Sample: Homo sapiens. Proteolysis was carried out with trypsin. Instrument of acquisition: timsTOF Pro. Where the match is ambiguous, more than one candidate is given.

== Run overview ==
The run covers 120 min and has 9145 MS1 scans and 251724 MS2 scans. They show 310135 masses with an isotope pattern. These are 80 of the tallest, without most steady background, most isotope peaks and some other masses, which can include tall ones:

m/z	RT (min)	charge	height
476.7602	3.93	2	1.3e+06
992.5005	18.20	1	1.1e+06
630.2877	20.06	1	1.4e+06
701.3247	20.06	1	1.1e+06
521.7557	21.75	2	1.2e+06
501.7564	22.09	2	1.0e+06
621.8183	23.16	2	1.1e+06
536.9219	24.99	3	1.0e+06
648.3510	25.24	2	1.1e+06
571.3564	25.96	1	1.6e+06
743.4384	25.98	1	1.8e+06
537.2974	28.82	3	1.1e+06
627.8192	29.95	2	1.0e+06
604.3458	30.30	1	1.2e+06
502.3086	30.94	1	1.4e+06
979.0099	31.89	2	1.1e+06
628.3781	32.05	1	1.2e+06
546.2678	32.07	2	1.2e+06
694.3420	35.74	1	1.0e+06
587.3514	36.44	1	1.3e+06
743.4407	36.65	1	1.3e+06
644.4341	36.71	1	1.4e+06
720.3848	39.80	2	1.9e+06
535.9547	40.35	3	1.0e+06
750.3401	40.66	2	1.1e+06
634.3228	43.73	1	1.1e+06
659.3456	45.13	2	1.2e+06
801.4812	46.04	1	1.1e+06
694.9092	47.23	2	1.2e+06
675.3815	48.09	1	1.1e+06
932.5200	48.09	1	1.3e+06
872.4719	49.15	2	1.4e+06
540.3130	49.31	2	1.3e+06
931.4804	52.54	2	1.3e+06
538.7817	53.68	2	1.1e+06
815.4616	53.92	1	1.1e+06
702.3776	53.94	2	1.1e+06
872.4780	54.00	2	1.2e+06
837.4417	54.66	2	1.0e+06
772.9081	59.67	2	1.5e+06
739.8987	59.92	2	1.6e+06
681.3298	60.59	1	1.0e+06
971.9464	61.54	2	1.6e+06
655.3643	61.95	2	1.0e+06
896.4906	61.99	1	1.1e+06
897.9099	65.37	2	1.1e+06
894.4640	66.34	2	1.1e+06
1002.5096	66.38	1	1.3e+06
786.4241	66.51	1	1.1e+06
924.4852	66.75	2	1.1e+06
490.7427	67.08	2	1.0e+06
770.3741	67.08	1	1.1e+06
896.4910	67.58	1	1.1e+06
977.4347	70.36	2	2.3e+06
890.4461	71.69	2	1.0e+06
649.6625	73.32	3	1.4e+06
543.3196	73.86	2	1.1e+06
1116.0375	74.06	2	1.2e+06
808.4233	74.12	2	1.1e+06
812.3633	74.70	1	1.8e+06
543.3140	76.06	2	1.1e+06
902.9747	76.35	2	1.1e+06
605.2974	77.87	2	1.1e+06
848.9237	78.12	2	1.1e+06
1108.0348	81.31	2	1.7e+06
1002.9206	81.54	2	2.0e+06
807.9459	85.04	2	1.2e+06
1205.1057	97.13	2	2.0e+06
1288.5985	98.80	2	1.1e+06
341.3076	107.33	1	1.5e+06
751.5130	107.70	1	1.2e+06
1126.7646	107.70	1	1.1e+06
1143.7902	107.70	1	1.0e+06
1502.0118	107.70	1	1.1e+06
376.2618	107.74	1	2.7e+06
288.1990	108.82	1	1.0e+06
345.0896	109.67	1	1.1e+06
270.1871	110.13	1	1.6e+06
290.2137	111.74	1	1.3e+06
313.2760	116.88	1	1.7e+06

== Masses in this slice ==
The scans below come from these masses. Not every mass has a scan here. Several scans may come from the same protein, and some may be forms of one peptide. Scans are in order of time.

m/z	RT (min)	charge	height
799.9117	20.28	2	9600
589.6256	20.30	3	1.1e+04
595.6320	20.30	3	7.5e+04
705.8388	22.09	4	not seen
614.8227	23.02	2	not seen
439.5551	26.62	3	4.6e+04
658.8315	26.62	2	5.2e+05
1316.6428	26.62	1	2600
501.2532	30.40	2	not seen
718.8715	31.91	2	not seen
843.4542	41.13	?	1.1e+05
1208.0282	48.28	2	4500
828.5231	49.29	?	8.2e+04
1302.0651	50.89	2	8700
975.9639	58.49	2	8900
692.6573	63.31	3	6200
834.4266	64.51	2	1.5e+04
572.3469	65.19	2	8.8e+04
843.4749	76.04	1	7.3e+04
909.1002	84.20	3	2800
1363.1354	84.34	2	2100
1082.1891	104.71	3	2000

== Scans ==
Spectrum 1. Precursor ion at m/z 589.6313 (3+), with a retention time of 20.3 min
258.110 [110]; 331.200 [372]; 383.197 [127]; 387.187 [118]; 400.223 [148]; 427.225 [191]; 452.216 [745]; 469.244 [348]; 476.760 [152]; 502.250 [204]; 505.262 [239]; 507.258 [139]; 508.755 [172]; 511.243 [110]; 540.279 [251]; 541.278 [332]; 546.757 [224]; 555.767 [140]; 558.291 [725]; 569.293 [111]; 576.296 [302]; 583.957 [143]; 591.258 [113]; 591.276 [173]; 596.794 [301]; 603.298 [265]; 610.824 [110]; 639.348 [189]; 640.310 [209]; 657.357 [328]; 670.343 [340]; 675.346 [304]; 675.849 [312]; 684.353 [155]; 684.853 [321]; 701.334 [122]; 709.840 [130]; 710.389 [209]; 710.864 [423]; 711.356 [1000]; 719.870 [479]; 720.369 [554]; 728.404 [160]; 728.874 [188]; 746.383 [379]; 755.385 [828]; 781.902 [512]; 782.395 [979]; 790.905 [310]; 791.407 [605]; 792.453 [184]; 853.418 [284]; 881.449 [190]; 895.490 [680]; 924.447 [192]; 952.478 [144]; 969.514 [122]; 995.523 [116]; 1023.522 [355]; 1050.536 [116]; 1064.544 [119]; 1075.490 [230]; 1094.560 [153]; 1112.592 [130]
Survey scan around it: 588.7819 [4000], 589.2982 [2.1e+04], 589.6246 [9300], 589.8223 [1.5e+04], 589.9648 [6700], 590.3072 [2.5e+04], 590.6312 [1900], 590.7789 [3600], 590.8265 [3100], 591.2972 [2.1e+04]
Top candidate: unassigned

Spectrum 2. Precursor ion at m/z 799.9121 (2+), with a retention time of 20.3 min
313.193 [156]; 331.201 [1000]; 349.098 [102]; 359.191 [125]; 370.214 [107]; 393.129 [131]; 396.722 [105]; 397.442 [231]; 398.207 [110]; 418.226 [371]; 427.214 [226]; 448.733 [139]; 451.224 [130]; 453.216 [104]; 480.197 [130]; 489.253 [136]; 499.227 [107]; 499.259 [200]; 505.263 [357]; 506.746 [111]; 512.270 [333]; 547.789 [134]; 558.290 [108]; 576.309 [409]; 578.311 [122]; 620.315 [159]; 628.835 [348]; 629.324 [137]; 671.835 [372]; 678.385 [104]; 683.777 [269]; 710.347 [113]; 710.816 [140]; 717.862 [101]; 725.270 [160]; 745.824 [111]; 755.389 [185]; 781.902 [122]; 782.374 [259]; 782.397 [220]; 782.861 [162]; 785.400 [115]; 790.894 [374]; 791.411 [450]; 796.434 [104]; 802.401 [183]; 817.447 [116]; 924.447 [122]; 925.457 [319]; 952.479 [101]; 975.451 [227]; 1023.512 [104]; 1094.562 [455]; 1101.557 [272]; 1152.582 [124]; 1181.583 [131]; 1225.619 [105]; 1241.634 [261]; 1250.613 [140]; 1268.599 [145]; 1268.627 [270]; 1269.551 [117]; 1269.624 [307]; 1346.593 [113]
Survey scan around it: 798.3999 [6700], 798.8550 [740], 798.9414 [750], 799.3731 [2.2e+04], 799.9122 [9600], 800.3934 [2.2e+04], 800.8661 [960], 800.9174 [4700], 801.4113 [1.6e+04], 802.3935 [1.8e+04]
Top candidate: AAAERPGEAAVASSPSK, 99%
Fragment assignments:
313.193 [156] [y3-H2O]; 331.201 [1000] [y3]; 349.098 [102] [unassigned]; 359.191 [125] [unassigned]; 370.214 [107] [unassigned]; 393.129 [131] [unassigned]; 396.722 [105] [unassigned]; 397.442 [231] [unassigned]; 398.207 [110] [unassigned]; 418.226 [371] [y4]; 427.214 [226] [b9++]; 448.733 [139] [unassigned]; 451.224 [130] [unassigned]; 453.216 [104] [unassigned]; 480.197 [130] [unassigned]; 489.253 [136] [unassigned]; 499.227 [107] [unassigned]; 499.259 [200] [b5]; 505.263 [357] [y5]; 506.746 [111] [unassigned]; 512.270 [333] [b11++]; 547.789 [134] [b12++]; 558.290 [108] [y6-H2O]; 576.309 [409] [y6]; 578.311 [122] [b6-H2O]; 620.315 [159] [y13-NH3++]; 628.835 [348] [y13++]; 629.324 [137] [unassigned]; 671.835 [372] [unassigned]; 678.385 [104] [unassigned]; 683.777 [269] [unassigned]; 710.347 [113] [unassigned]; 710.816 [140] [unassigned]; 717.862 [101] [b16-H2O++]; 725.270 [160] [unassigned]; 745.824 [111] [unassigned]; 755.389 [185] [y16-H2O++]; 781.902 [122] [unassigned]; 782.374 [259] [b8]; 782.397 [220] [unassigned]; 782.861 [162] [unassigned]; 785.400 [115] [unassigned]; 790.894 [374] [parent-H2O++]; 791.411 [450] [parent-NH3++]; 796.434 [104] [unassigned]; 802.401 [183] [unassigned]; 817.447 [116] [y9]; 924.447 [122] [b10]; 925.457 [319] [unassigned]; 952.479 [101] [unassigned]; 975.451 [227] [unassigned]; 1023.512 [104] [b11]; 1094.562 [455] [b12]; 1101.557 [272] [unassigned]; 1152.582 [124] [unassigned]; 1181.583 [131] [b13]; 1225.619 [105] [unassigned]; 1241.634 [261] [unassigned]; 1250.613 [140] [b14-H2O]; 1268.599 [145] [unassigned]; 1268.627 [270] [b14]; 1269.551 [117] [unassigned]; 1269.624 [307] [b14 iso1]; 1346.593 [113] [unassigned]

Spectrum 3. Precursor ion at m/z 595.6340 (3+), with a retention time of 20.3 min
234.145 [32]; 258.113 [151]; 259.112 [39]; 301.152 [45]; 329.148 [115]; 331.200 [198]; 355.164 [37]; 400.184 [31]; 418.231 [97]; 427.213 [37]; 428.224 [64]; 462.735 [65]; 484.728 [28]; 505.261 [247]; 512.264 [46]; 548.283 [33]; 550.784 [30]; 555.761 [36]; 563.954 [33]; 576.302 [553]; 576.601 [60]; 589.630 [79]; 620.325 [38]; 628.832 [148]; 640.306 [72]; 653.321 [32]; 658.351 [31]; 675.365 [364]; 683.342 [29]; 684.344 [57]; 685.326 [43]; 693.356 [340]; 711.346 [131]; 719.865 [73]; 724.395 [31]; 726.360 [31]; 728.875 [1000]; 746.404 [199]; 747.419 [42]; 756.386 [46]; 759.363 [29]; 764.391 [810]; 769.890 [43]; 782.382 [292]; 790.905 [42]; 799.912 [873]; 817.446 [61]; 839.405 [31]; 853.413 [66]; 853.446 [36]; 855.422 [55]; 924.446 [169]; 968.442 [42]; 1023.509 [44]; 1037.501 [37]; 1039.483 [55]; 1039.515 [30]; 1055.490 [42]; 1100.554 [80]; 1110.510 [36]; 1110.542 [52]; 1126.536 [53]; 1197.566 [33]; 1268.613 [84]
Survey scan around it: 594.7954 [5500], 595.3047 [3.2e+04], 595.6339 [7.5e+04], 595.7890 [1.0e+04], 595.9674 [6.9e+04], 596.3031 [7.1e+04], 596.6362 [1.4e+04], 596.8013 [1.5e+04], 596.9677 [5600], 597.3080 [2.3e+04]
Against scan 2, the neutral mass is about 186.07 Da heavier. The two peak together, so the shorter may have broken off the longer in the ion source. Shared peaks include that scan's y3, y4, y5, y6, y9 and y13++. Shifted by that mass: scan 2's b5 to 685.33 (b7 here), b8 to 968.44 (b10 here), b10 to 1110.51 (b12 here).
Top candidate: GEAAAERPGEAAVASSPSK, 99%
Fragment assignments:
234.145 [32] [y2]; 258.113 [151] [b3]; 259.112 [39] [unassigned]; 301.152 [45] [a4]; 329.148 [115] [b4]; 331.200 [198] [y3]; 355.164 [37] [int. PGEA]; 400.184 [31] [b5]; 418.231 [97] [y4]; 427.213 [37] [unassigned]; 428.224 [64] [int. AAER]; 462.735 [65] [unassigned]; 484.728 [28] [b10++]; 505.261 [247] [y5]; 512.264 [46] [unassigned]; 548.283 [33] [unassigned]; 550.784 [30] [y12++]; 555.761 [36] [b12++]; 563.954 [33] [unassigned]; 576.302 [553] [y6]; 576.601 [60] [unassigned]; 589.630 [79] [parent-H2O+++]; 620.325 [38] [y13-NH3++]; 628.832 [148] [y13++]; 640.306 [72] [unassigned]; 653.321 [32] [unassigned]; 658.351 [31] [y7-NH3]; 675.365 [364] [y7]; 683.342 [29] [unassigned]; 684.344 [57] [b15++]; 685.326 [43] [b7]; 693.356 [340] [y14++]; 711.346 [131] [unassigned]; 719.865 [73] [y15-H2O++]; 724.395 [31] [unassigned]; 726.360 [31] [unassigned]; 728.875 [1000] [y15++]; 746.404 [199] [y8]; 747.419 [42] [unassigned]; 756.386 [46] [unassigned]; 759.363 [29] [unassigned]; 764.391 [810] [y16++]; 769.890 [43] [unassigned]; 782.382 [292] [b8]; 790.905 [42] [y17-H2O++]; 799.912 [873] [y17++]; 817.446 [61] [y9]; 839.405 [31] [b9]; 853.413 [66] [unassigned]; 853.446 [36] [unassigned]; 855.422 [55] [y18-H2O++]; 924.446 [169] [unassigned]; 968.442 [42] [b10]; 1023.509 [44] [unassigned]; 1037.501 [37] [unassigned]; 1039.483 [55] [b11]; 1039.515 [30] [unassigned]; 1055.490 [42] [unassigned]; 1100.554 [80] [y12]; 1110.510 [36] [b12]; 1110.542 [52] [unassigned]; 1126.536 [53] [unassigned]; 1197.566 [33] [unassigned]; 1268.613 [84] [unassigned]

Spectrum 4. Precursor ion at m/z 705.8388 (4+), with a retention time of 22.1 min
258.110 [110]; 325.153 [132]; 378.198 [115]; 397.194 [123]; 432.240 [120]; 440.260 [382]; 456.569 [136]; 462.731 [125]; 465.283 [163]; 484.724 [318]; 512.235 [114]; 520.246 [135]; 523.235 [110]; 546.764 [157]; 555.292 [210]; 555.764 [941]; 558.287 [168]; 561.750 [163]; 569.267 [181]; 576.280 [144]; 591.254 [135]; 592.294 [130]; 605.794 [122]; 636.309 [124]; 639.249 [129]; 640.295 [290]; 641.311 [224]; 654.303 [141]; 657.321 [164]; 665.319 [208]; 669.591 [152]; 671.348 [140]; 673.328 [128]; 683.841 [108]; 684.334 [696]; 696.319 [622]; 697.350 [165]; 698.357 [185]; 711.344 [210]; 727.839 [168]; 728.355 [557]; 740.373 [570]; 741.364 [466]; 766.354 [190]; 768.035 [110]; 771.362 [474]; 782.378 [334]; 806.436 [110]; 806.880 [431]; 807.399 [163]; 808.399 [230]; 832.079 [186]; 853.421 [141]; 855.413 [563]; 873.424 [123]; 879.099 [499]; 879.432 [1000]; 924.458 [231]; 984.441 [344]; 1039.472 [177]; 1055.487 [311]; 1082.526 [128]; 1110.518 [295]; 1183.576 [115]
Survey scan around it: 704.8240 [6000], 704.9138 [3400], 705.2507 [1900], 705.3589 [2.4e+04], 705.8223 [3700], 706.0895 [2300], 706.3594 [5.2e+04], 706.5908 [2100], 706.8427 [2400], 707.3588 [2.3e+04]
Compared with scan 3, this peptide measures about 1035.45 Da heavier. Recurring here: scan 3's b3, b8, b10++, b11, b12 and b12++.
Top candidate: GEAAAERPGEAAVASSPSKANGQEN[Deamidated]GHVK, 85%; something else, 15%
Fragment assignments:
258.110 [110] [b3]; 325.153 [132] [unassigned]; 378.198 [115] [unassigned]; 397.194 [123] [unassigned]; 432.240 [120] [unassigned]; 440.260 [382] [y4]; 456.569 [136] [unassigned]; 462.731 [125] [unassigned]; 465.283 [163] [unassigned]; 484.724 [318] [b10++]; 512.235 [114] [unassigned]; 520.246 [135] [b11++]; 523.235 [110] [unassigned]; 546.764 [157] [b12-H2O++]; 555.292 [210] [y5]; 555.764 [941] [b12++]; 558.287 [168] [unassigned]; 561.750 [163] [unassigned]; 569.267 [181] [unassigned]; 576.280 [144] [unassigned]; 591.254 [135] [unassigned]; 592.294 [130] [unassigned]; 605.794 [122] [unassigned]; 636.309 [124] [unassigned]; 639.249 [129] [unassigned]; 640.295 [290] [unassigned]; 641.311 [224] [unassigned]; 654.303 [141] [unassigned]; 657.321 [164] [unassigned]; 665.319 [208] [unassigned]; 669.591 [152] [unassigned]; 671.348 [140] [unassigned]; 673.328 [128] [unassigned]; 683.841 [108] [y13++]; 684.334 [696] [y6]; 696.319 [622] [unassigned]; 697.350 [165] [unassigned]; 698.357 [185] [unassigned]; 711.344 [210] [unassigned]; 727.839 [168] [b16++]; 728.355 [557] [unassigned]; 740.373 [570] [unassigned]; 741.364 [466] [unassigned]; 766.354 [190] [unassigned]; 768.035 [110] [unassigned]; 771.362 [474] [unassigned]; 782.378 [334] [b8]; 806.436 [110] [unassigned]; 806.880 [431] [unassigned]; 807.399 [163] [unassigned]; 808.399 [230] [unassigned]; 832.079 [186] [unassigned]; 853.421 [141] [unassigned]; 855.413 [563] [unassigned]; 873.424 [123] [unassigned]; 879.099 [499] [unassigned]; 879.432 [1000] [unassigned]; 924.458 [231] [unassigned]; 984.441 [344] [unassigned]; 1039.472 [177] [b11]; 1055.487 [311] [unassigned]; 1082.526 [128] [a12]; 1110.518 [295] [b12]; 1183.576 [115] [unassigned]

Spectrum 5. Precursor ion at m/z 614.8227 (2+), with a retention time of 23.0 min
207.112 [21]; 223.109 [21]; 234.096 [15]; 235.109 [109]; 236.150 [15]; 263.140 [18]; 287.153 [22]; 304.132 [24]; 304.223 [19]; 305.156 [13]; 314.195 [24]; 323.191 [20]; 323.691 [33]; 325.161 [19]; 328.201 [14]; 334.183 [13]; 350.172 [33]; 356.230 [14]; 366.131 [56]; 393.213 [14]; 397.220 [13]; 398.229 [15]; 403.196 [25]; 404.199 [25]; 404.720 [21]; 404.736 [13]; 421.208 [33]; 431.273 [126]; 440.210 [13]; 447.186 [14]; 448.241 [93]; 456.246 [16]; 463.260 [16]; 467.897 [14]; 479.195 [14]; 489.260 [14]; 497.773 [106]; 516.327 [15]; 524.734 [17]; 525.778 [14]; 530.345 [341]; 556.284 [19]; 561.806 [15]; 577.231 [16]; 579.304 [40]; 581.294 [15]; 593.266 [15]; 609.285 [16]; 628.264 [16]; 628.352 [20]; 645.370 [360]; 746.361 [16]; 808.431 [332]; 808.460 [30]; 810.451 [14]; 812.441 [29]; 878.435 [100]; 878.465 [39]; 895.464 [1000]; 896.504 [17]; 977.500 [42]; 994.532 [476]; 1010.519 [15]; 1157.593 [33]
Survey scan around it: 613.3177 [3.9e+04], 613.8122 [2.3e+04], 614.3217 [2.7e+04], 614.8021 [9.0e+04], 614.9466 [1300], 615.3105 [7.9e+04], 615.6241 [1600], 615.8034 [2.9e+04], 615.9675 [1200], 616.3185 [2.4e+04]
Top candidate: AYVSYDVQKR, 99%
Fragment assignments:
207.112 [21] [a2]; 223.109 [21] [unassigned]; 234.096 [15] [unassigned]; 235.109 [109] [b2]; 236.150 [15] [unassigned]; 263.140 [18] [int. YV]; 287.153 [22] [unassigned]; 304.132 [24] [unassigned]; 304.223 [19] [unassigned]; 305.156 [13] [unassigned]; 314.195 [24] [unassigned]; 323.191 [20] [y5++]; 323.691 [33] [unassigned]; 325.161 [19] [unassigned]; 328.201 [14] [unassigned]; 334.183 [13] [b3]; 350.172 [33] [int. YVS]; 356.230 [14] [int. VQK]; 366.131 [56] [int. SYD]; 393.213 [14] [a4]; 397.220 [13] [unassigned]; 398.229 [15] [unassigned]; 403.196 [25] [b4-H2O]; 404.199 [25] [unassigned]; 404.720 [21] [y6++]; 404.736 [13] [unassigned]; 421.208 [33] [b4]; 431.273 [126] [y3]; 440.210 [13] [unassigned]; 447.186 [14] [unassigned]; 448.241 [93] [y7++]; 456.246 [16] [unassigned]; 463.260 [16] [unassigned]; 467.897 [14] [unassigned]; 479.195 [14] [unassigned]; 489.260 [14] [y8-NH3++]; 497.773 [106] [y8++]; 516.327 [15] [unassigned]; 524.734 [17] [unassigned]; 525.778 [14] [unassigned]; 530.345 [341] [y4]; 556.284 [19] [unassigned]; 561.806 [15] [unassigned]; 577.231 [16] [unassigned]; 579.304 [40] [y9++]; 581.294 [15] [unassigned]; 593.266 [15] [unassigned]; 609.285 [16] [unassigned]; 628.264 [16] [unassigned]; 628.352 [20] [y5-NH3]; 645.370 [360] [y5]; 746.361 [16] [unassigned]; 808.431 [332] [y6]; 808.460 [30] [unassigned]; 810.451 [14] [unassigned]; 812.441 [29] [unassigned]; 878.435 [100] [y7-NH3]; 878.465 [39] [unassigned]; 895.464 [1000] [y7]; 896.504 [17] [unassigned]; 977.500 [42] [y8-NH3]; 994.532 [476] [y8]; 1010.519 [15] [unassigned]; 1157.593 [33] [y9]

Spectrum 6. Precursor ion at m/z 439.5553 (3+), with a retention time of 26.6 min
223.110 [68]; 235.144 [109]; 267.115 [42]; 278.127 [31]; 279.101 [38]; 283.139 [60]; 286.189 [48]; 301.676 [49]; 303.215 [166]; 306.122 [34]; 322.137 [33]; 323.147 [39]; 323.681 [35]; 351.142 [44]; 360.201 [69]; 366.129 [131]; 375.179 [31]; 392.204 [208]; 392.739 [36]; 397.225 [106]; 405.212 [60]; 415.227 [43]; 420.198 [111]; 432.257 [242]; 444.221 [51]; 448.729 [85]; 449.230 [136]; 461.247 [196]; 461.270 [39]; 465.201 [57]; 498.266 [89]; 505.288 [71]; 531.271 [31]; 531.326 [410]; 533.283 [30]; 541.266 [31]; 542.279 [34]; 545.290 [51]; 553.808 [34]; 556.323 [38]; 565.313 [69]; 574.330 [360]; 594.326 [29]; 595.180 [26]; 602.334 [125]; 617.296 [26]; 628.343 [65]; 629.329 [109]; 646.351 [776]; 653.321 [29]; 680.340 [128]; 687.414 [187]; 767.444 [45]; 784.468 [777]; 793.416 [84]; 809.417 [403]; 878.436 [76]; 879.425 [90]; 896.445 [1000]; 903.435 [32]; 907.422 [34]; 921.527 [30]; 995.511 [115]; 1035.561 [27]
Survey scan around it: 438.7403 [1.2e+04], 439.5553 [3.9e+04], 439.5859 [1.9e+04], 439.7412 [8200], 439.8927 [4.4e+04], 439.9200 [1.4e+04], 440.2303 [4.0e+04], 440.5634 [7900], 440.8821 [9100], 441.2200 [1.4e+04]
Top candidate: SAYVSYDVQ[Deamidated]KR, 99%
Fragment assignments:
223.110 [68] [unassigned]; 235.144 [109] [unassigned]; 267.115 [42] [unassigned]; 278.127 [31] [unassigned]; 279.101 [38] [unassigned]; 283.139 [60] [unassigned]; 286.189 [48] [y2-NH3]; 301.676 [49] [unassigned]; 303.215 [166] [y2]; 306.122 [34] [unassigned]; 322.137 [33] [b3]; 323.147 [39] [unassigned]; 323.681 [35] [y5++]; 351.142 [44] [unassigned]; 360.201 [69] [unassigned]; 366.129 [131] [int. SYD]; 375.179 [31] [unassigned]; 392.204 [208] [unassigned]; 392.739 [36] [unassigned]; 397.225 [106] [unassigned]; 405.212 [60] [y6++]; 415.227 [43] [y3-NH3]; 420.198 [111] [unassigned]; 432.257 [242] [y3]; 444.221 [51] [unassigned]; 448.729 [85] [y7++]; 449.230 [136] [unassigned]; 461.247 [196] [unassigned]; 461.270 [39] [unassigned]; 465.201 [57] [int. VSYD]; 498.266 [89] [y8++]; 505.288 [71] [unassigned]; 531.271 [31] [unassigned]; 531.326 [410] [y4]; 533.283 [30] [unassigned]; 541.266 [31] [unassigned]; 542.279 [34] [unassigned]; 545.290 [51] [unassigned]; 553.808 [34] [unassigned]; 556.323 [38] [unassigned]; 565.313 [69] [unassigned]; 574.330 [360] [unassigned]; 594.326 [29] [unassigned]; 595.180 [26] [unassigned]; 602.334 [125] [unassigned]; 617.296 [26] [unassigned]; 628.343 [65] [y5-H2O]; 629.329 [109] [y5-NH3]; 646.351 [776] [y5]; 653.321 [29] [unassigned]; 680.340 [128] [unassigned]; 687.414 [187] [unassigned]; 767.444 [45] [unassigned]; 784.468 [777] [unassigned]; 793.416 [84] [unassigned]; 809.417 [403] [y6]; 878.436 [76] [y7-H2O]; 879.425 [90] [y7-NH3]; 896.445 [1000] [y7]; 903.435 [32] [unassigned]; 907.422 [34] [unassigned]; 921.527 [30] [unassigned]; 995.511 [115] [y8]; 1035.561 [27] [unassigned]

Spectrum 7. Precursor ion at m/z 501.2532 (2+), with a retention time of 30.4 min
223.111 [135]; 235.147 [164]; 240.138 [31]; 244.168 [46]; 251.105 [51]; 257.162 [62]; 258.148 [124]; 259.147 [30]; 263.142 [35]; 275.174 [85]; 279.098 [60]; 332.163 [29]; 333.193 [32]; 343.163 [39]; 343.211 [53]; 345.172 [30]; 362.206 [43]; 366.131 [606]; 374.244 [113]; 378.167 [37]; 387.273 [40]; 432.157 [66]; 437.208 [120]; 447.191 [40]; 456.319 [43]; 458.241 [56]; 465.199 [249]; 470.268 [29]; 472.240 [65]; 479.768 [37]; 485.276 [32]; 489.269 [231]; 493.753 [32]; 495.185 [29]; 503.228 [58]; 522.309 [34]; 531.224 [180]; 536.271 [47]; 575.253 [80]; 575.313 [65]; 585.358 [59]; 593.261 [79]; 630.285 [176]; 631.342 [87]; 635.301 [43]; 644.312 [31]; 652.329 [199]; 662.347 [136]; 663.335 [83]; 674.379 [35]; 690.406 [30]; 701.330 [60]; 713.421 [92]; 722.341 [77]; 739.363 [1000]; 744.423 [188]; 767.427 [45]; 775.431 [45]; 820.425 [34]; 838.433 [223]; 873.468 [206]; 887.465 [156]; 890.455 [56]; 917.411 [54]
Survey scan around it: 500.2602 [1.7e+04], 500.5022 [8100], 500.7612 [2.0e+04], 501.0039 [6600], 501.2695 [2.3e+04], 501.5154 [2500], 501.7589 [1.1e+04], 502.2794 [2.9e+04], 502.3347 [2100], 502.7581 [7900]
Top candidate: YVSYDVQK, 99%
Fragment assignments:
223.111 [135] [unassigned]; 235.147 [164] [a2]; 240.138 [31] [unassigned]; 244.168 [46] [unassigned]; 251.105 [51] [unassigned]; 257.162 [62] [y2-H2O]; 258.148 [124] [y2-NH3]; 259.147 [30] [unassigned]; 263.142 [35] [b2]; 275.174 [85] [y2]; 279.098 [60] [unassigned]; 332.163 [29] [b3-H2O]; 333.193 [32] [unassigned]; 343.163 [39] [int. DVQ]; 343.211 [53] [unassigned]; 345.172 [30] [unassigned]; 362.206 [43] [unassigned]; 366.131 [606] [int. SYD]; 374.244 [113] [y3]; 378.167 [37] [int. YDV]; 387.273 [40] [unassigned]; 432.157 [66] [unassigned]; 437.208 [120] [unassigned]; 447.191 [40] [unassigned]; 456.319 [43] [unassigned]; 458.241 [56] [unassigned]; 465.199 [249] [int. VSYD]; 470.268 [29] [unassigned]; 472.240 [65] [y4-NH3]; 479.768 [37] [unassigned]; 485.276 [32] [unassigned]; 489.269 [231] [y4]; 493.753 [32] [unassigned]; 495.185 [29] [unassigned]; 503.228 [58] [unassigned]; 522.309 [34] [unassigned]; 531.224 [180] [unassigned]; 536.271 [47] [unassigned]; 575.253 [80] [unassigned]; 575.313 [65] [unassigned]; 585.358 [59] [unassigned]; 593.261 [79] [unassigned]; 630.285 [176] [unassigned]; 631.342 [87] [unassigned]; 635.301 [43] [y5-NH3]; 644.312 [31] [unassigned]; 652.329 [199] [y5]; 662.347 [136] [unassigned]; 663.335 [83] [unassigned]; 674.379 [35] [unassigned]; 690.406 [30] [unassigned]; 701.330 [60] [unassigned]; 713.421 [92] [unassigned]; 722.341 [77] [y6-NH3]; 739.363 [1000] [y6]; 744.423 [188] [unassigned]; 767.427 [45] [unassigned]; 775.431 [45] [unassigned]; 820.425 [34] [y7-H2O]; 838.433 [223] [y7]; 873.468 [206] [unassigned]; 887.465 [156] [unassigned]; 890.455 [56] [unassigned]; 917.411 [54] [unassigned]

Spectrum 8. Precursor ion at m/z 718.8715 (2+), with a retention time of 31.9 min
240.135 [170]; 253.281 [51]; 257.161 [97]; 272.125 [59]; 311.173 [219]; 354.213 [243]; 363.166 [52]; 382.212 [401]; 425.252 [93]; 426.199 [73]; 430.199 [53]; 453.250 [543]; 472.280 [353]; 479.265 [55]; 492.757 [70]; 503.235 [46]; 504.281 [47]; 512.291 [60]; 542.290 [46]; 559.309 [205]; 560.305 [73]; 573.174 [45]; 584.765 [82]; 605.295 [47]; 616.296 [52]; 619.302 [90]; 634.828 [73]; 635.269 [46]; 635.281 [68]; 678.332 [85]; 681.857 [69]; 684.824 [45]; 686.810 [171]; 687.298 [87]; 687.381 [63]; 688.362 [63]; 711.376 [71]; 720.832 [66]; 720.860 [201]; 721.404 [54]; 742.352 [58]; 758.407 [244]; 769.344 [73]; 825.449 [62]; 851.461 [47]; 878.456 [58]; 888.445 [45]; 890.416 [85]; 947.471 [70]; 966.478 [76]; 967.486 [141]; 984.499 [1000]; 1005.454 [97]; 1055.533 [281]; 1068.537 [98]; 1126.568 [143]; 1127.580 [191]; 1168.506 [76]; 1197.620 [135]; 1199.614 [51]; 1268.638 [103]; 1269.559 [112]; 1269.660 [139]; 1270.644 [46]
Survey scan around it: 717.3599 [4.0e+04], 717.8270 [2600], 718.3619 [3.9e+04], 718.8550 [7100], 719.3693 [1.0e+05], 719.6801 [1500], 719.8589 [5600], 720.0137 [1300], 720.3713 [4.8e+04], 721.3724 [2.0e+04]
Top candidate: PAAAAAPEAGASPVEK, 99%
Fragment assignments:
240.135 [170] [b3]; 253.281 [51] [unassigned]; 257.161 [97] [unassigned]; 272.125 [59] [unassigned]; 311.173 [219] [b4]; 354.213 [243] [a5]; 363.166 [52] [unassigned]; 382.212 [401] [b5]; 425.252 [93] [a6]; 426.199 [73] [int. PEAGA]; 430.199 [53] [unassigned]; 453.250 [543] [b6]; 472.280 [353] [y4]; 479.265 [55] [unassigned]; 492.757 [70] [y10++]; 503.235 [46] [unassigned]; 504.281 [47] [unassigned]; 512.291 [60] [unassigned]; 542.290 [46] [y5-NH3]; 559.309 [205] [y5]; 560.305 [73] [unassigned]; 573.174 [45] [unassigned]; 584.765 [82] [unassigned]; 605.295 [47] [unassigned]; 616.296 [52] [unassigned]; 619.302 [90] [unassigned]; 634.828 [73] [y14++]; 635.269 [46] [unassigned]; 635.281 [68] [unassigned]; 678.332 [85] [unassigned]; 681.857 [69] [unassigned]; 684.824 [45] [unassigned]; 686.810 [171] [unassigned]; 687.298 [87] [unassigned]; 687.381 [63] [y7]; 688.362 [63] [unassigned]; 711.376 [71] [unassigned]; 720.832 [66] [unassigned]; 720.860 [201] [unassigned]; 721.404 [54] [unassigned]; 742.352 [58] [unassigned]; 758.407 [244] [y8]; 769.344 [73] [unassigned]; 825.449 [62] [unassigned]; 851.461 [47] [unassigned]; 878.456 [58] [unassigned]; 888.445 [45] [unassigned]; 890.416 [85] [unassigned]; 947.471 [70] [b12-H2O]; 966.478 [76] [y10-H2O]; 967.486 [141] [y10-NH3]; 984.499 [1000] [y10]; 1005.454 [97] [unassigned]; 1055.533 [281] [y11]; 1068.537 [98] [unassigned]; 1126.568 [143] [y12]; 1127.580 [191] [y12 iso1]; 1168.506 [76] [unassigned]; 1197.620 [135] [y13]; 1199.614 [51] [unassigned]; 1268.638 [103] [y14]; 1269.559 [112] [unassigned]; 1269.660 [139] [unassigned]; 1270.644 [46] [unassigned]

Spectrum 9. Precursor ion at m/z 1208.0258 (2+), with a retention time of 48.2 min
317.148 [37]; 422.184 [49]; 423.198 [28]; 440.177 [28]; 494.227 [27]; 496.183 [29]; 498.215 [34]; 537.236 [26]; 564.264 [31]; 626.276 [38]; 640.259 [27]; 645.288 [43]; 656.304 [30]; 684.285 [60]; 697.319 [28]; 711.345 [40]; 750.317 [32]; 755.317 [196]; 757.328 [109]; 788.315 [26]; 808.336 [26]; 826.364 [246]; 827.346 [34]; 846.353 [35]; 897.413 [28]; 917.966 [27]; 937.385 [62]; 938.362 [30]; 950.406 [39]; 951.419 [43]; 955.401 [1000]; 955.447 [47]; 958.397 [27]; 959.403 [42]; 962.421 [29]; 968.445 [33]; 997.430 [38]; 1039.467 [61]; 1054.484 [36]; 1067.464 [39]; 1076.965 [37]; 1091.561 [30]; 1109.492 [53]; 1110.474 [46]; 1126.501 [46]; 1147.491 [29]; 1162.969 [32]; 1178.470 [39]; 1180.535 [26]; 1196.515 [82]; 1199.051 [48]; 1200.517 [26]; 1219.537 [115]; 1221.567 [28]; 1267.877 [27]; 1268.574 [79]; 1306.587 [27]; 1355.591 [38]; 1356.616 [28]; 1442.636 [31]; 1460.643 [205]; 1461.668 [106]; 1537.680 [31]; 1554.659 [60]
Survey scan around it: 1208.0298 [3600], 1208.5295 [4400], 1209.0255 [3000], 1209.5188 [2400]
Top candidate: EAPAEGEAAEPGSPTAAEGEAASAASS, 90%
Fragment assignments:
317.148 [37] [y4-H2O]; 422.184 [49] [y5]; 423.198 [28] [unassigned]; 440.177 [28] [unassigned]; 494.227 [27] [unassigned]; 496.183 [29] [unassigned]; 498.215 [34] [b5]; 537.236 [26] [b6-H2O]; 564.264 [31] [y7]; 626.276 [38] [unassigned]; 640.259 [27] [unassigned]; 645.288 [43] [unassigned]; 656.304 [30] [unassigned]; 684.285 [60] [b7]; 697.319 [28] [unassigned]; 711.345 [40] [unassigned]; 750.317 [32] [y9]; 755.317 [196] [b8]; 757.328 [109] [unassigned]; 788.315 [26] [unassigned]; 808.336 [26] [b9-H2O]; 826.364 [246] [b9]; 827.346 [34] [unassigned]; 846.353 [35] [unassigned]; 897.413 [28] [unassigned]; 917.966 [27] [unassigned]; 937.385 [62] [b10-H2O]; 938.362 [30] [unassigned]; 950.406 [39] [y11]; 951.419 [43] [unassigned]; 955.401 [1000] [b10]; 955.447 [47] [unassigned]; 958.397 [27] [unassigned]; 959.403 [42] [unassigned]; 962.421 [29] [unassigned]; 968.445 [33] [unassigned]; 997.430 [38] [unassigned]; 1039.467 [61] [unassigned]; 1054.484 [36] [unassigned]; 1067.464 [39] [unassigned]; 1076.965 [37] [unassigned]; 1091.561 [30] [unassigned]; 1109.492 [53] [b12]; 1110.474 [46] [unassigned]; 1126.501 [46] [unassigned]; 1147.491 [29] [unassigned]; 1162.969 [32] [unassigned]; 1178.470 [39] [unassigned]; 1180.535 [26] [unassigned]; 1196.515 [82] [b13]; 1199.051 [48] [unassigned]; 1200.517 [26] [unassigned]; 1219.537 [115] [y14]; 1221.567 [28] [unassigned]; 1267.877 [27] [unassigned]; 1268.574 [79] [unassigned]; 1306.587 [27] [y15]; 1355.591 [38] [unassigned]; 1356.616 [28] [unassigned]; 1442.636 [31] [y17-H2O]; 1460.643 [205] [y17]; 1461.668 [106] [unassigned]; 1537.680 [31] [unassigned]; 1554.659 [60] [unassigned]

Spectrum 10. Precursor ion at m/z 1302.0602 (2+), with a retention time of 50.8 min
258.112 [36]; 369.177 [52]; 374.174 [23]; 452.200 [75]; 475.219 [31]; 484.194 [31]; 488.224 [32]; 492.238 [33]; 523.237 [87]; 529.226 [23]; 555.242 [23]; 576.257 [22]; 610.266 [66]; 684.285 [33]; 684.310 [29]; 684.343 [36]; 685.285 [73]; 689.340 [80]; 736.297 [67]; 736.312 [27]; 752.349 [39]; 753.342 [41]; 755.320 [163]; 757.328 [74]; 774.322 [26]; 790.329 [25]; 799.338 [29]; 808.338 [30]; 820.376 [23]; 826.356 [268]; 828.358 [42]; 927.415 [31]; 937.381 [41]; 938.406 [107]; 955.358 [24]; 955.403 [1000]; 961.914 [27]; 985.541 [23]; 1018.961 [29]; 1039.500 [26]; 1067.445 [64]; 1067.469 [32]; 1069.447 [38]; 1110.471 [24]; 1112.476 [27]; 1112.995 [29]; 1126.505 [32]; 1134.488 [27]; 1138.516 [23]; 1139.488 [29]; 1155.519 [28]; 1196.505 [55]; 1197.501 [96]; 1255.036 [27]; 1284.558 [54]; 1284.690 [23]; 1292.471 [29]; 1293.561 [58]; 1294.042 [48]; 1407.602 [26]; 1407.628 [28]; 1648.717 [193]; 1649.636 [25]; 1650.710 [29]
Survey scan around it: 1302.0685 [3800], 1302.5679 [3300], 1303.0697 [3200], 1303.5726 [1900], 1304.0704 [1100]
Compared with scan 9, this peptide measures about 188.07 Da heavier. Recurring here: that scan's b7, b8, b9, b10 and b13. Shifted by that mass: that scan's y5 to 610.27 (y7 here), y7 to 752.35 (y9 here), y9 to 938.41 (y11 here), y14 to 1407.63 (y16 here), y17 to 1648.72 (y19 here).
Top candidate: EAPAEGEAAEPGSPTAAEGEAASAASSTS, 98%
Fragment assignments:
258.112 [36] [unassigned]; 369.177 [52] [b4]; 374.174 [23] [unassigned]; 452.200 [75] [y5]; 475.219 [31] [unassigned]; 484.194 [31] [unassigned]; 488.224 [32] [unassigned]; 492.238 [33] [unassigned]; 523.237 [87] [y6]; 529.226 [23] [unassigned]; 555.242 [23] [b6]; 576.257 [22] [unassigned]; 610.266 [66] [y7]; 684.285 [33] [b7]; 684.310 [29] [unassigned]; 684.343 [36] [unassigned]; 685.285 [73] [unassigned]; 689.340 [80] [unassigned]; 736.297 [67] [unassigned]; 736.312 [27] [unassigned]; 752.349 [39] [y9]; 753.342 [41] [unassigned]; 755.320 [163] [b8]; 757.328 [74] [unassigned]; 774.322 [26] [unassigned]; 790.329 [25] [unassigned]; 799.338 [29] [unassigned]; 808.338 [30] [b9-H2O]; 820.376 [23] [unassigned]; 826.356 [268] [b9]; 828.358 [42] [unassigned]; 927.415 [31] [unassigned]; 937.381 [41] [b10-H2O]; 938.406 [107] [y11]; 955.358 [24] [unassigned]; 955.403 [1000] [b10]; 961.914 [27] [unassigned]; 985.541 [23] [unassigned]; 1018.961 [29] [unassigned]; 1039.500 [26] [unassigned]; 1067.445 [64] [y12]; 1067.469 [32] [unassigned]; 1069.447 [38] [unassigned]; 1110.471 [24] [unassigned]; 1112.476 [27] [unassigned]; 1112.995 [29] [unassigned]; 1126.505 [32] [unassigned]; 1134.488 [27] [unassigned]; 1138.516 [23] [unassigned]; 1139.488 [29] [unassigned]; 1155.519 [28] [unassigned]; 1196.505 [55] [b13]; 1197.501 [96] [unassigned]; 1255.036 [27] [unassigned]; 1284.558 [54] [unassigned]; 1284.690 [23] [unassigned]; 1292.471 [29] [unassigned]; 1293.561 [58] [b14]; 1294.042 [48] [unassigned]; 1407.602 [26] [unassigned]; 1407.628 [28] [y16]; 1648.717 [193] [y19]; 1649.636 [25] [unassigned]; 1650.710 [29] [unassigned]

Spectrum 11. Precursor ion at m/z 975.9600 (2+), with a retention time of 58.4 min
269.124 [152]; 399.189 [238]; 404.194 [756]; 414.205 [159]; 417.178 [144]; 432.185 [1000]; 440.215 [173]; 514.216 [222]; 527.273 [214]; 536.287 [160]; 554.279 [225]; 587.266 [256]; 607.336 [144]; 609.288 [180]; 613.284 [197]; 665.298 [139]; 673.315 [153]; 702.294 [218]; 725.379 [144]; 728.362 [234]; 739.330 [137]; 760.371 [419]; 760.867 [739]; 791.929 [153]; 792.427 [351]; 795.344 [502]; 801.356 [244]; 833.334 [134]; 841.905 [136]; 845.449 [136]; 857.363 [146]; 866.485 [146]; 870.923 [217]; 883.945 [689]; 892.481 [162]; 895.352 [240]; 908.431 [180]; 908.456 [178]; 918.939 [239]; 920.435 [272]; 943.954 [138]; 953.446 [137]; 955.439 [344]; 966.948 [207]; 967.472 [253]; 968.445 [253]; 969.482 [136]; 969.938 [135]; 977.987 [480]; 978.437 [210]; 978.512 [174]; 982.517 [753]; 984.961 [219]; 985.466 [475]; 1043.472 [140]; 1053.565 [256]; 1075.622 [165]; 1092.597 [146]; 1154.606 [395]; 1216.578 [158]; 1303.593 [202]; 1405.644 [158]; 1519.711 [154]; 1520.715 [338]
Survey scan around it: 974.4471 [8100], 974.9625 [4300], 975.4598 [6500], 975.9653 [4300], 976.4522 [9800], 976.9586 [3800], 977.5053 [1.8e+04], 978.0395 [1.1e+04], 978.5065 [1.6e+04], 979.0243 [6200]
Top candidate: NPGYPQSEGLLGEC[Propionamide]M[Oxidation]IR, 90%
Fragment assignments:
269.124 [152] [b3]; 399.189 [238] [unassigned]; 404.194 [756] [a4]; 414.205 [159] [unassigned]; 417.178 [144] [unassigned]; 432.185 [1000] [b4]; 440.215 [173] [unassigned]; 514.216 [222] [unassigned]; 527.273 [214] [unassigned]; 536.287 [160] [unassigned]; 554.279 [225] [unassigned]; 587.266 [256] [unassigned]; 607.336 [144] [unassigned]; 609.288 [180] [y4]; 613.284 [197] [unassigned]; 665.298 [139] [unassigned]; 673.315 [153] [unassigned]; 702.294 [218] [unassigned]; 725.379 [144] [unassigned]; 728.362 [234] [y13-CH4SO++]; 739.330 [137] [unassigned]; 760.371 [419] [y13++]; 760.867 [739] [y13++ iso1]; 791.929 [153] [unassigned]; 792.427 [351] [unassigned]; 795.344 [502] [y6]; 801.356 [244] [unassigned]; 833.334 [134] [unassigned]; 841.905 [136] [y14++]; 845.449 [136] [unassigned]; 857.363 [146] [unassigned]; 866.485 [146] [unassigned]; 870.923 [217] [unassigned]; 883.945 [689] [unassigned]; 892.481 [162] [unassigned]; 895.352 [240] [unassigned]; 908.431 [180] [y7]; 908.456 [178] [unassigned]; 918.939 [239] [y16++]; 920.435 [272] [unassigned]; 943.954 [138] [parent-CH4SO++]; 953.446 [137] [unassigned]; 955.439 [344] [unassigned]; 966.948 [207] [parent-H2O++]; 967.472 [253] [unassigned]; 968.445 [253] [unassigned]; 969.482 [136] [unassigned]; 969.938 [135] [unassigned]; 977.987 [480] [unassigned]; 978.437 [210] [unassigned]; 978.512 [174] [unassigned]; 982.517 [753] [unassigned]; 984.961 [219] [unassigned]; 985.466 [475] [unassigned]; 1043.472 [140] [b10]; 1053.565 [256] [unassigned]; 1075.622 [165] [unassigned]; 1092.597 [146] [unassigned]; 1154.606 [395] [unassigned]; 1216.578 [158] [unassigned]; 1303.593 [202] [unassigned]; 1405.644 [158] [y12-NH3]; 1519.711 [154] [y13]; 1520.715 [338] [unassigned]

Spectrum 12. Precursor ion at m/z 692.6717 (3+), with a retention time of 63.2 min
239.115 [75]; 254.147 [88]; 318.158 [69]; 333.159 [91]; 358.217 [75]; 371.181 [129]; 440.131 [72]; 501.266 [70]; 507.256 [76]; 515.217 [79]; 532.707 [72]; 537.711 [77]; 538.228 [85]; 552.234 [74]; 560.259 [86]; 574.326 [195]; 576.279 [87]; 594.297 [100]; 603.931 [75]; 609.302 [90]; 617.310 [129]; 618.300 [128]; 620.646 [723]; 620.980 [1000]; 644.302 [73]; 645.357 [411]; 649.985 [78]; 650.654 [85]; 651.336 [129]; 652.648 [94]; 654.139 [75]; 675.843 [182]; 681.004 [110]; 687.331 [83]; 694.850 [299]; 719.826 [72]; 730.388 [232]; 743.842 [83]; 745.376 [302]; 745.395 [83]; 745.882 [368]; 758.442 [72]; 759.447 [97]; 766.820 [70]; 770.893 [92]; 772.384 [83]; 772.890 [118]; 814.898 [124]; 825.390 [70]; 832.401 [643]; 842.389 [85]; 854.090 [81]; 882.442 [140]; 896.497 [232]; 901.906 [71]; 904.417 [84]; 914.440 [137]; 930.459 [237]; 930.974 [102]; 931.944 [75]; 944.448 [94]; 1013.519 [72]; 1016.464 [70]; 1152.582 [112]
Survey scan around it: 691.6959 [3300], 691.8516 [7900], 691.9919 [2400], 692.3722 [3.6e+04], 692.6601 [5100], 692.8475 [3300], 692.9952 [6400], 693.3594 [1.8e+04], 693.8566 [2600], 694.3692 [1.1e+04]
Top candidate: ESPVC[Propionamide]TSGWYHLAEAQVK, 90%
Fragment assignments:
239.115 [75] [unassigned]; 254.147 [88] [unassigned]; 318.158 [69] [unassigned]; 333.159 [91] [unassigned]; 358.217 [75] [unassigned]; 371.181 [129] [unassigned]; 440.131 [72] [unassigned]; 501.266 [70] [unassigned]; 507.256 [76] [unassigned]; 515.217 [79] [unassigned]; 532.707 [72] [unassigned]; 537.711 [77] [unassigned]; 538.228 [85] [unassigned]; 552.234 [74] [unassigned]; 560.259 [86] [unassigned]; 574.326 [195] [unassigned]; 576.279 [87] [unassigned]; 594.297 [100] [unassigned]; 603.931 [75] [unassigned]; 609.302 [90] [unassigned]; 617.310 [129] [unassigned]; 618.300 [128] [unassigned]; 620.646 [723] [y16+++]; 620.980 [1000] [y16+++ iso1]; 644.302 [73] [unassigned]; 645.357 [411] [y6]; 649.985 [78] [unassigned]; 650.654 [85] [unassigned]; 651.336 [129] [y11++]; 652.648 [94] [unassigned]; 654.139 [75] [unassigned]; 675.843 [182] [unassigned]; 681.004 [110] [unassigned]; 687.331 [83] [unassigned]; 694.850 [299] [y12++]; 719.826 [72] [unassigned]; 730.388 [232] [unassigned]; 743.842 [83] [unassigned]; 745.376 [302] [y13++]; 745.395 [83] [unassigned]; 745.882 [368] [y13++ iso1]; 758.442 [72] [y7]; 759.447 [97] [unassigned]; 766.820 [70] [unassigned]; 770.893 [92] [unassigned]; 772.384 [83] [unassigned]; 772.890 [118] [unassigned]; 814.898 [124] [unassigned]; 825.390 [70] [unassigned]; 832.401 [643] [y14++]; 842.389 [85] [unassigned]; 854.090 [81] [unassigned]; 882.442 [140] [unassigned]; 896.497 [232] [unassigned]; 901.906 [71] [unassigned]; 904.417 [84] [unassigned]; 914.440 [137] [unassigned]; 930.459 [237] [y16++]; 930.974 [102] [unassigned]; 931.944 [75] [unassigned]; 944.448 [94] [unassigned]; 1013.519 [72] [unassigned]; 1016.464 [70] [unassigned]; 1152.582 [112] [unassigned]

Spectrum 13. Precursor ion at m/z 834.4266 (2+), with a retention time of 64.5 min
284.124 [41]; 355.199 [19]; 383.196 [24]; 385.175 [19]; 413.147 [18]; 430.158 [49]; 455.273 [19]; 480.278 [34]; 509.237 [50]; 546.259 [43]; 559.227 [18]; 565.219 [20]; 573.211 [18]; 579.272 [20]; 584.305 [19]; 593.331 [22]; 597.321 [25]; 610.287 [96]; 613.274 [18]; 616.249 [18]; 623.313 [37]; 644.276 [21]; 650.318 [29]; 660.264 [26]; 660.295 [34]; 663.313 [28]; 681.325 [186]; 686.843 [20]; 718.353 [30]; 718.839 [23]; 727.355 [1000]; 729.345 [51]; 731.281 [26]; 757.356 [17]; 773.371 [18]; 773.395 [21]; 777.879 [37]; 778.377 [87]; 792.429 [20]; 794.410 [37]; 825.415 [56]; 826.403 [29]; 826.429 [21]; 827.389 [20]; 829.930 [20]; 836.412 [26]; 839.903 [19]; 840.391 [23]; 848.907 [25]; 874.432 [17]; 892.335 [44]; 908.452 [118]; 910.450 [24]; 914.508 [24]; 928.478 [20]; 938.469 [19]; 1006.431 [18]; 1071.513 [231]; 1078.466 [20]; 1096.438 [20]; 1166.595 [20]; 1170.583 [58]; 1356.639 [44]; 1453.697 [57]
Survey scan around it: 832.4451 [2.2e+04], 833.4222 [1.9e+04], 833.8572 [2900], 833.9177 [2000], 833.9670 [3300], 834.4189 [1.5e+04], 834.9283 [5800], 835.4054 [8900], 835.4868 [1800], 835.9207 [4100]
Top candidate: LTPGEVYNLATC[Propionamide]STK, 99%
Fragment assignments:
284.124 [41] [int. PGE]; 355.199 [19] [unassigned]; 383.196 [24] [int. PGEV]; 385.175 [19] [int. TPGE]; 413.147 [18] [unassigned]; 430.158 [49] [unassigned]; 455.273 [19] [unassigned]; 480.278 [34] [unassigned]; 509.237 [50] [y4]; 546.259 [43] [int. PGEVY]; 559.227 [18] [unassigned]; 565.219 [20] [unassigned]; 573.211 [18] [unassigned]; 579.272 [20] [unassigned]; 584.305 [19] [unassigned]; 593.331 [22] [unassigned]; 597.321 [25] [b6]; 610.287 [96] [y5]; 613.274 [18] [unassigned]; 616.249 [18] [unassigned]; 623.313 [37] [unassigned]; 644.276 [21] [unassigned]; 650.318 [29] [y11++]; 660.264 [26] [unassigned]; 660.295 [34] [int. PGEVYN]; 663.313 [28] [y6-H2O]; 681.325 [186] [y6]; 686.843 [20] [unassigned]; 718.353 [30] [y13-H2O++]; 718.839 [23] [y13-NH3++]; 727.355 [1000] [y13++]; 729.345 [51] [unassigned]; 731.281 [26] [unassigned]; 757.356 [17] [unassigned]; 773.371 [18] [unassigned]; 773.395 [21] [unassigned]; 777.879 [37] [y14++]; 778.377 [87] [unassigned]; 792.429 [20] [unassigned]; 794.410 [37] [y7]; 825.415 [56] [parent-H2O++]; 826.403 [29] [unassigned]; 826.429 [21] [unassigned]; 827.389 [20] [unassigned]; 829.930 [20] [unassigned]; 836.412 [26] [unassigned]; 839.903 [19] [unassigned]; 840.391 [23] [unassigned]; 848.907 [25] [unassigned]; 874.432 [17] [b8]; 892.335 [44] [unassigned]; 908.452 [118] [y8]; 910.450 [24] [unassigned]; 914.508 [24] [unassigned]; 928.478 [20] [unassigned]; 938.469 [19] [unassigned]; 1006.431 [18] [unassigned]; 1071.513 [231] [y9]; 1078.466 [20] [unassigned]; 1096.438 [20] [unassigned]; 1166.595 [20] [unassigned]; 1170.583 [58] [y10]; 1356.639 [44] [y12]; 1453.697 [57] [y13]

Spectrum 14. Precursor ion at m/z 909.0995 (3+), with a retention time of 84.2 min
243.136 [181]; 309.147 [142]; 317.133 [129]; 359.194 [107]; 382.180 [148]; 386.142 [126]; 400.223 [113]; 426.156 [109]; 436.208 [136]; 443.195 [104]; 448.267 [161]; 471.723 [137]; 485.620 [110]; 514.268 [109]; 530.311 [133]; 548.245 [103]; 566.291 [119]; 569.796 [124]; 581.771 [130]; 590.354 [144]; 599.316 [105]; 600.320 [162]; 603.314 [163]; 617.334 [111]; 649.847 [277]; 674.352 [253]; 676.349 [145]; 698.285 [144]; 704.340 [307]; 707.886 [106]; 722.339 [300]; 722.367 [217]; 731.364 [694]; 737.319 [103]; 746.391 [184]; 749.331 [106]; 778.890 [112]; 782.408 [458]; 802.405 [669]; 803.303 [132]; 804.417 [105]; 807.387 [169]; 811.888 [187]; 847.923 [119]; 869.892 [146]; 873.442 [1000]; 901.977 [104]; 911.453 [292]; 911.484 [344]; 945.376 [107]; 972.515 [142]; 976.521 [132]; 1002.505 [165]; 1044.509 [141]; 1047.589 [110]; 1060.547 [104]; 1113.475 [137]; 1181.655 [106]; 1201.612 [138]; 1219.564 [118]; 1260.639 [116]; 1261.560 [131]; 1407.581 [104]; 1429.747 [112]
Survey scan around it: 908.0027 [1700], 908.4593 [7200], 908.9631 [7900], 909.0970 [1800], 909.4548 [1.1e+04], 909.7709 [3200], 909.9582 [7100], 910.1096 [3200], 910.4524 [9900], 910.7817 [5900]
Top candidate: FIC[Propionamide]TSVPVDADMC[Propionamide]AASVAAGGAEELR, 90%
Fragment assignments:
243.136 [181] [unassigned]; 309.147 [142] [unassigned]; 317.133 [129] [unassigned]; 359.194 [107] [unassigned]; 382.180 [148] [unassigned]; 386.142 [126] [unassigned]; 400.223 [113] [y3-NH3]; 426.156 [109] [unassigned]; 436.208 [136] [unassigned]; 443.195 [104] [unassigned]; 448.267 [161] [unassigned]; 471.723 [137] [unassigned]; 485.620 [110] [unassigned]; 514.268 [109] [unassigned]; 530.311 [133] [unassigned]; 548.245 [103] [unassigned]; 566.291 [119] [unassigned]; 569.796 [124] [unassigned]; 581.771 [130] [unassigned]; 590.354 [144] [unassigned]; 599.316 [105] [y5-H2O]; 600.320 [162] [unassigned]; 603.314 [163] [unassigned]; 617.334 [111] [y5]; 649.847 [277] [unassigned]; 674.352 [253] [y6]; 676.349 [145] [unassigned]; 698.285 [144] [unassigned]; 704.340 [307] [b6-H2O]; 707.886 [106] [unassigned]; 722.339 [300] [unassigned]; 722.367 [217] [b6]; 731.364 [694] [y7]; 737.319 [103] [unassigned]; 746.391 [184] [unassigned]; 749.331 [106] [unassigned]; 778.890 [112] [unassigned]; 782.408 [458] [unassigned]; 802.405 [669] [y8]; 803.303 [132] [unassigned]; 804.417 [105] [unassigned]; 807.387 [169] [unassigned]; 811.888 [187] [unassigned]; 847.923 [119] [unassigned]; 869.892 [146] [unassigned]; 873.442 [1000] [y9]; 901.977 [104] [unassigned]; 911.453 [292] [unassigned]; 911.484 [344] [unassigned]; 945.376 [107] [unassigned]; 972.515 [142] [y10]; 976.521 [132] [unassigned]; 1002.505 [165] [unassigned]; 1044.509 [141] [unassigned]; 1047.589 [110] [unassigned]; 1060.547 [104] [unassigned]; 1113.475 [137] [unassigned]; 1181.655 [106] [unassigned]; 1201.612 [138] [y13]; 1219.564 [118] [b11]; 1260.639 [116] [unassigned]; 1261.560 [131] [unassigned]; 1407.581 [104] [unassigned]; 1429.747 [112] [unassigned]

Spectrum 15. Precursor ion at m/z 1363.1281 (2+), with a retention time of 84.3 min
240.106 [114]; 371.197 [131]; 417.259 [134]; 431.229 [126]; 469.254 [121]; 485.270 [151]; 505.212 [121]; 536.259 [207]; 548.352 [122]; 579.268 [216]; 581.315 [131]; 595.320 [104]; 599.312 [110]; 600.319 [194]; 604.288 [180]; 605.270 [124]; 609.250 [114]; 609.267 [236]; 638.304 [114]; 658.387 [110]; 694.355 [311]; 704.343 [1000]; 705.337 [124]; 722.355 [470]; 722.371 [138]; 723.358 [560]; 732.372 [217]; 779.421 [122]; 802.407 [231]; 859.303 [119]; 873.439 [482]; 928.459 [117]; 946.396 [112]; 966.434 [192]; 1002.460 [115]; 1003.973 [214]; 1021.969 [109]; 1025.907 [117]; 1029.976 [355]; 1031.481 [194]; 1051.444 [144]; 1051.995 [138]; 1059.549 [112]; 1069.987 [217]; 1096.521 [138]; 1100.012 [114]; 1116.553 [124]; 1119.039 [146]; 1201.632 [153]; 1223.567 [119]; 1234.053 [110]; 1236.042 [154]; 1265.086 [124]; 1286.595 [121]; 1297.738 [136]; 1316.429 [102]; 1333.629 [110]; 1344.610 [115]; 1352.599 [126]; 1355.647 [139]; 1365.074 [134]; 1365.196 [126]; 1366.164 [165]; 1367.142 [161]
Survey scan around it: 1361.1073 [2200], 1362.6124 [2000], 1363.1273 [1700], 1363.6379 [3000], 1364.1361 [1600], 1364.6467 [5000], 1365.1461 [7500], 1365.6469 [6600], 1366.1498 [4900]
The same neutral mass as scan 14, in a different charge state and at about the same time. The peaks in common include scan 14's b6, y8, y9 and y13.
Top candidate: FIC[Propionamide]TSVPVDADMC[Propionamide]AASVAAGGAEELR, 90%
Fragment assignments:
240.106 [114] [unassigned]; 371.197 [131] [unassigned]; 417.259 [134] [unassigned]; 431.229 [126] [unassigned]; 469.254 [121] [unassigned]; 485.270 [151] [unassigned]; 505.212 [121] [unassigned]; 536.259 [207] [b4]; 548.352 [122] [unassigned]; 579.268 [216] [unassigned]; 581.315 [131] [unassigned]; 595.320 [104] [unassigned]; 599.312 [110] [y5-H2O]; 600.319 [194] [unassigned]; 604.288 [180] [unassigned]; 605.270 [124] [b5-H2O]; 609.250 [114] [unassigned]; 609.267 [236] [unassigned]; 638.304 [114] [unassigned]; 658.387 [110] [unassigned]; 694.355 [311] [unassigned]; 704.343 [1000] [b6-H2O]; 705.337 [124] [unassigned]; 722.355 [470] [b6]; 722.371 [138] [unassigned]; 723.358 [560] [unassigned]; 732.372 [217] [unassigned]; 779.421 [122] [unassigned]; 802.407 [231] [y8]; 859.303 [119] [unassigned]; 873.439 [482] [y9]; 928.459 [117] [unassigned]; 946.396 [112] [unassigned]; 966.434 [192] [unassigned]; 1002.460 [115] [y20++]; 1003.973 [214] [unassigned]; 1021.969 [109] [unassigned]; 1025.907 [117] [unassigned]; 1029.976 [355] [unassigned]; 1031.481 [194] [unassigned]; 1051.444 [144] [unassigned]; 1051.995 [138] [y21++]; 1059.549 [112] [y11]; 1069.987 [217] [unassigned]; 1096.521 [138] [unassigned]; 1100.012 [114] [unassigned]; 1116.553 [124] [unassigned]; 1119.039 [146] [unassigned]; 1201.632 [153] [y13]; 1223.567 [119] [unassigned]; 1234.053 [110] [unassigned]; 1236.042 [154] [unassigned]; 1265.086 [124] [unassigned]; 1286.595 [121] [unassigned]; 1297.738 [136] [unassigned]; 1316.429 [102] [unassigned]; 1333.629 [110] [unassigned]; 1344.610 [115] [unassigned]; 1352.599 [126] [unassigned]; 1355.647 [139] [unassigned]; 1365.074 [134] [unassigned]; 1365.196 [126] [unassigned]; 1366.164 [165] [unassigned]; 1367.142 [161] [unassigned]

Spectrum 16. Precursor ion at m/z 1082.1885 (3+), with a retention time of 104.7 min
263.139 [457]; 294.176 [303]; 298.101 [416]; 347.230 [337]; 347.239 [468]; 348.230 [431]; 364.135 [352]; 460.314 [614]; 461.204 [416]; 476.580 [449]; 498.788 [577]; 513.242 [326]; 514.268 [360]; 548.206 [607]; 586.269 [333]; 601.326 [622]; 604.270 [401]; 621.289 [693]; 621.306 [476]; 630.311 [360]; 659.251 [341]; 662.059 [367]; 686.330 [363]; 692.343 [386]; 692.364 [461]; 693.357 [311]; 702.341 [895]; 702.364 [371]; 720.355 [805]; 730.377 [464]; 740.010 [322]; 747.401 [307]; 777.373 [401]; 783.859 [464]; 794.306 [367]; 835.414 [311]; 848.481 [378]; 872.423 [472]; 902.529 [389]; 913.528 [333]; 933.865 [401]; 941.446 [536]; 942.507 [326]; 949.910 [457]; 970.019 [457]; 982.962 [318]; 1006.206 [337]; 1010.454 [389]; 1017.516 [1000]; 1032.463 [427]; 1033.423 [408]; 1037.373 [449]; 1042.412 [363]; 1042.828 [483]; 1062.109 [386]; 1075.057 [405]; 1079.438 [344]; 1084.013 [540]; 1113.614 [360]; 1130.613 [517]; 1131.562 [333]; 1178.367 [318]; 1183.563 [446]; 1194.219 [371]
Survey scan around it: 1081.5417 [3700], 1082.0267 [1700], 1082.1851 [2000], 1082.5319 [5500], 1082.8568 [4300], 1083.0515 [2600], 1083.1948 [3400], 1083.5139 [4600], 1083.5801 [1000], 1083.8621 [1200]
Top candidate: QIDYTVPTVIAEEMSYMYDFC[Propionamide]TLISIK, 90%
Fragment assignments:
263.139 [457] [unassigned]; 294.176 [303] [unassigned]; 298.101 [416] [unassigned]; 347.230 [337] [y3]; 347.239 [468] [unassigned]; 348.230 [431] [unassigned]; 364.135 [352] [unassigned]; 460.314 [614] [y4]; 461.204 [416] [unassigned]; 476.580 [449] [unassigned]; 498.788 [577] [unassigned]; 513.242 [326] [unassigned]; 514.268 [360] [unassigned]; 548.206 [607] [unassigned]; 586.269 [333] [unassigned]; 601.326 [622] [unassigned]; 604.270 [401] [b5-NH3]; 621.289 [693] [b5]; 621.306 [476] [unassigned]; 630.311 [360] [unassigned]; 659.251 [341] [unassigned]; 662.059 [367] [unassigned]; 686.330 [363] [unassigned]; 692.343 [386] [unassigned]; 692.364 [461] [a6]; 693.357 [311] [unassigned]; 702.341 [895] [b6-H2O]; 702.364 [371] [unassigned]; 720.355 [805] [b6]; 730.377 [464] [unassigned]; 740.010 [322] [unassigned]; 747.401 [307] [unassigned]; 777.373 [401] [unassigned]; 783.859 [464] [unassigned]; 794.306 [367] [unassigned]; 835.414 [311] [unassigned]; 848.481 [378] [y7]; 872.423 [472] [unassigned]; 902.529 [389] [unassigned]; 913.528 [333] [unassigned]; 933.865 [401] [unassigned]; 941.446 [536] [unassigned]; 942.507 [326] [unassigned]; 949.910 [457] [unassigned]; 970.019 [457] [unassigned]; 982.962 [318] [unassigned]; 1006.206 [337] [unassigned]; 1010.454 [389] [unassigned]; 1017.516 [1000] [b9]; 1032.463 [427] [unassigned]; 1033.423 [408] [unassigned]; 1037.373 [449] [unassigned]; 1042.412 [363] [unassigned]; 1042.828 [483] [unassigned]; 1062.109 [386] [unassigned]; 1075.057 [405] [unassigned]; 1079.438 [344] [unassigned]; 1084.013 [540] [unassigned]; 1113.614 [360] [unassigned]; 1130.613 [517] [b10]; 1131.562 [333] [unassigned]; 1178.367 [318] [unassigned]; 1183.563 [446] [unassigned]; 1194.219 [371] [unassigned]

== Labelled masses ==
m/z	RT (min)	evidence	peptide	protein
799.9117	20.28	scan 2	AAAERPGEAAVASSPSK	MARCKS
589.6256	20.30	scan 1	unknown	-
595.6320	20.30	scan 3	GEAAAERPGEAAVASSPSK	MARCKS
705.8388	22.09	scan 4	GEAAAERPGEAAVASSPSKANGQEN[Deamidated]GHVK	MARCKS
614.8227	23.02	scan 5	AYVSYDVQKR	TMEM106B
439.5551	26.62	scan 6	SAYVSYDVQ[Deamidated]KR	TMEM106B
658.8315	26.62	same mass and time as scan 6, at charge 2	SAYVSYDVQ[Deamidated]KR	TMEM106B
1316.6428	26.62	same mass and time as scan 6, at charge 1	SAYVSYDVQ[Deamidated]KR	TMEM106B
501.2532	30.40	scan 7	YVSYDVQK	TMEM106B
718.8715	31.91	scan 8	PAAAAAPEAGASPVEK	MARCKS
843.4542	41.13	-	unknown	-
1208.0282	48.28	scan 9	EAPAEGEAAEPGSPTAAEGEAASAASS	MARCKS
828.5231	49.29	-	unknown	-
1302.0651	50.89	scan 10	EAPAEGEAAEPGSPTAAEGEAASAASSTS	MARCKS
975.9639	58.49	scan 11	NPGYPQSEGLLGEC[Propionamide]M[Oxidation]IR	SH3GL1
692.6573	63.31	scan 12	ESPVC[Propionamide]TSGWYHLAEAQVK	SKIC3
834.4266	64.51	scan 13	LTPGEVYNLATC[Propionamide]STK	NPTX1
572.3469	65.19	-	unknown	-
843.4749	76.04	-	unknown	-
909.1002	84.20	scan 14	FIC[Propionamide]TSVPVDADMC[Propionamide]AASVAAGGAEELR	NPTX1
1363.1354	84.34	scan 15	FIC[Propionamide]TSVPVDADMC[Propionamide]AASVAAGGAEELR	NPTX1
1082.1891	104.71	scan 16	QIDYTVPTVIAEEMSYMYDFC[Propionamide]TLISIK	TMEM106B

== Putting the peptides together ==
- Scans 2, 3, 4, 8, 9 and 10: 6 peptides of Myristoylated alanine-rich C-kinase substrate (MARCKS, P29966). These scans cover residues 12-40 and 90-134 of its 332 residues.
- Scans 5, 6, 7 and 16: 4 peptides of Transmembrane protein 106B (TMEM106B, Q9NUM4). These scans cover residues 130-140 and 194-220 of its 274 residues.
- Scans 13, 14 and 15: 2 peptides of Neuronal pentraxin-1 (NPTX1, Q15818). These scans cover residues 30-55 and 386-400 of its 432 residues.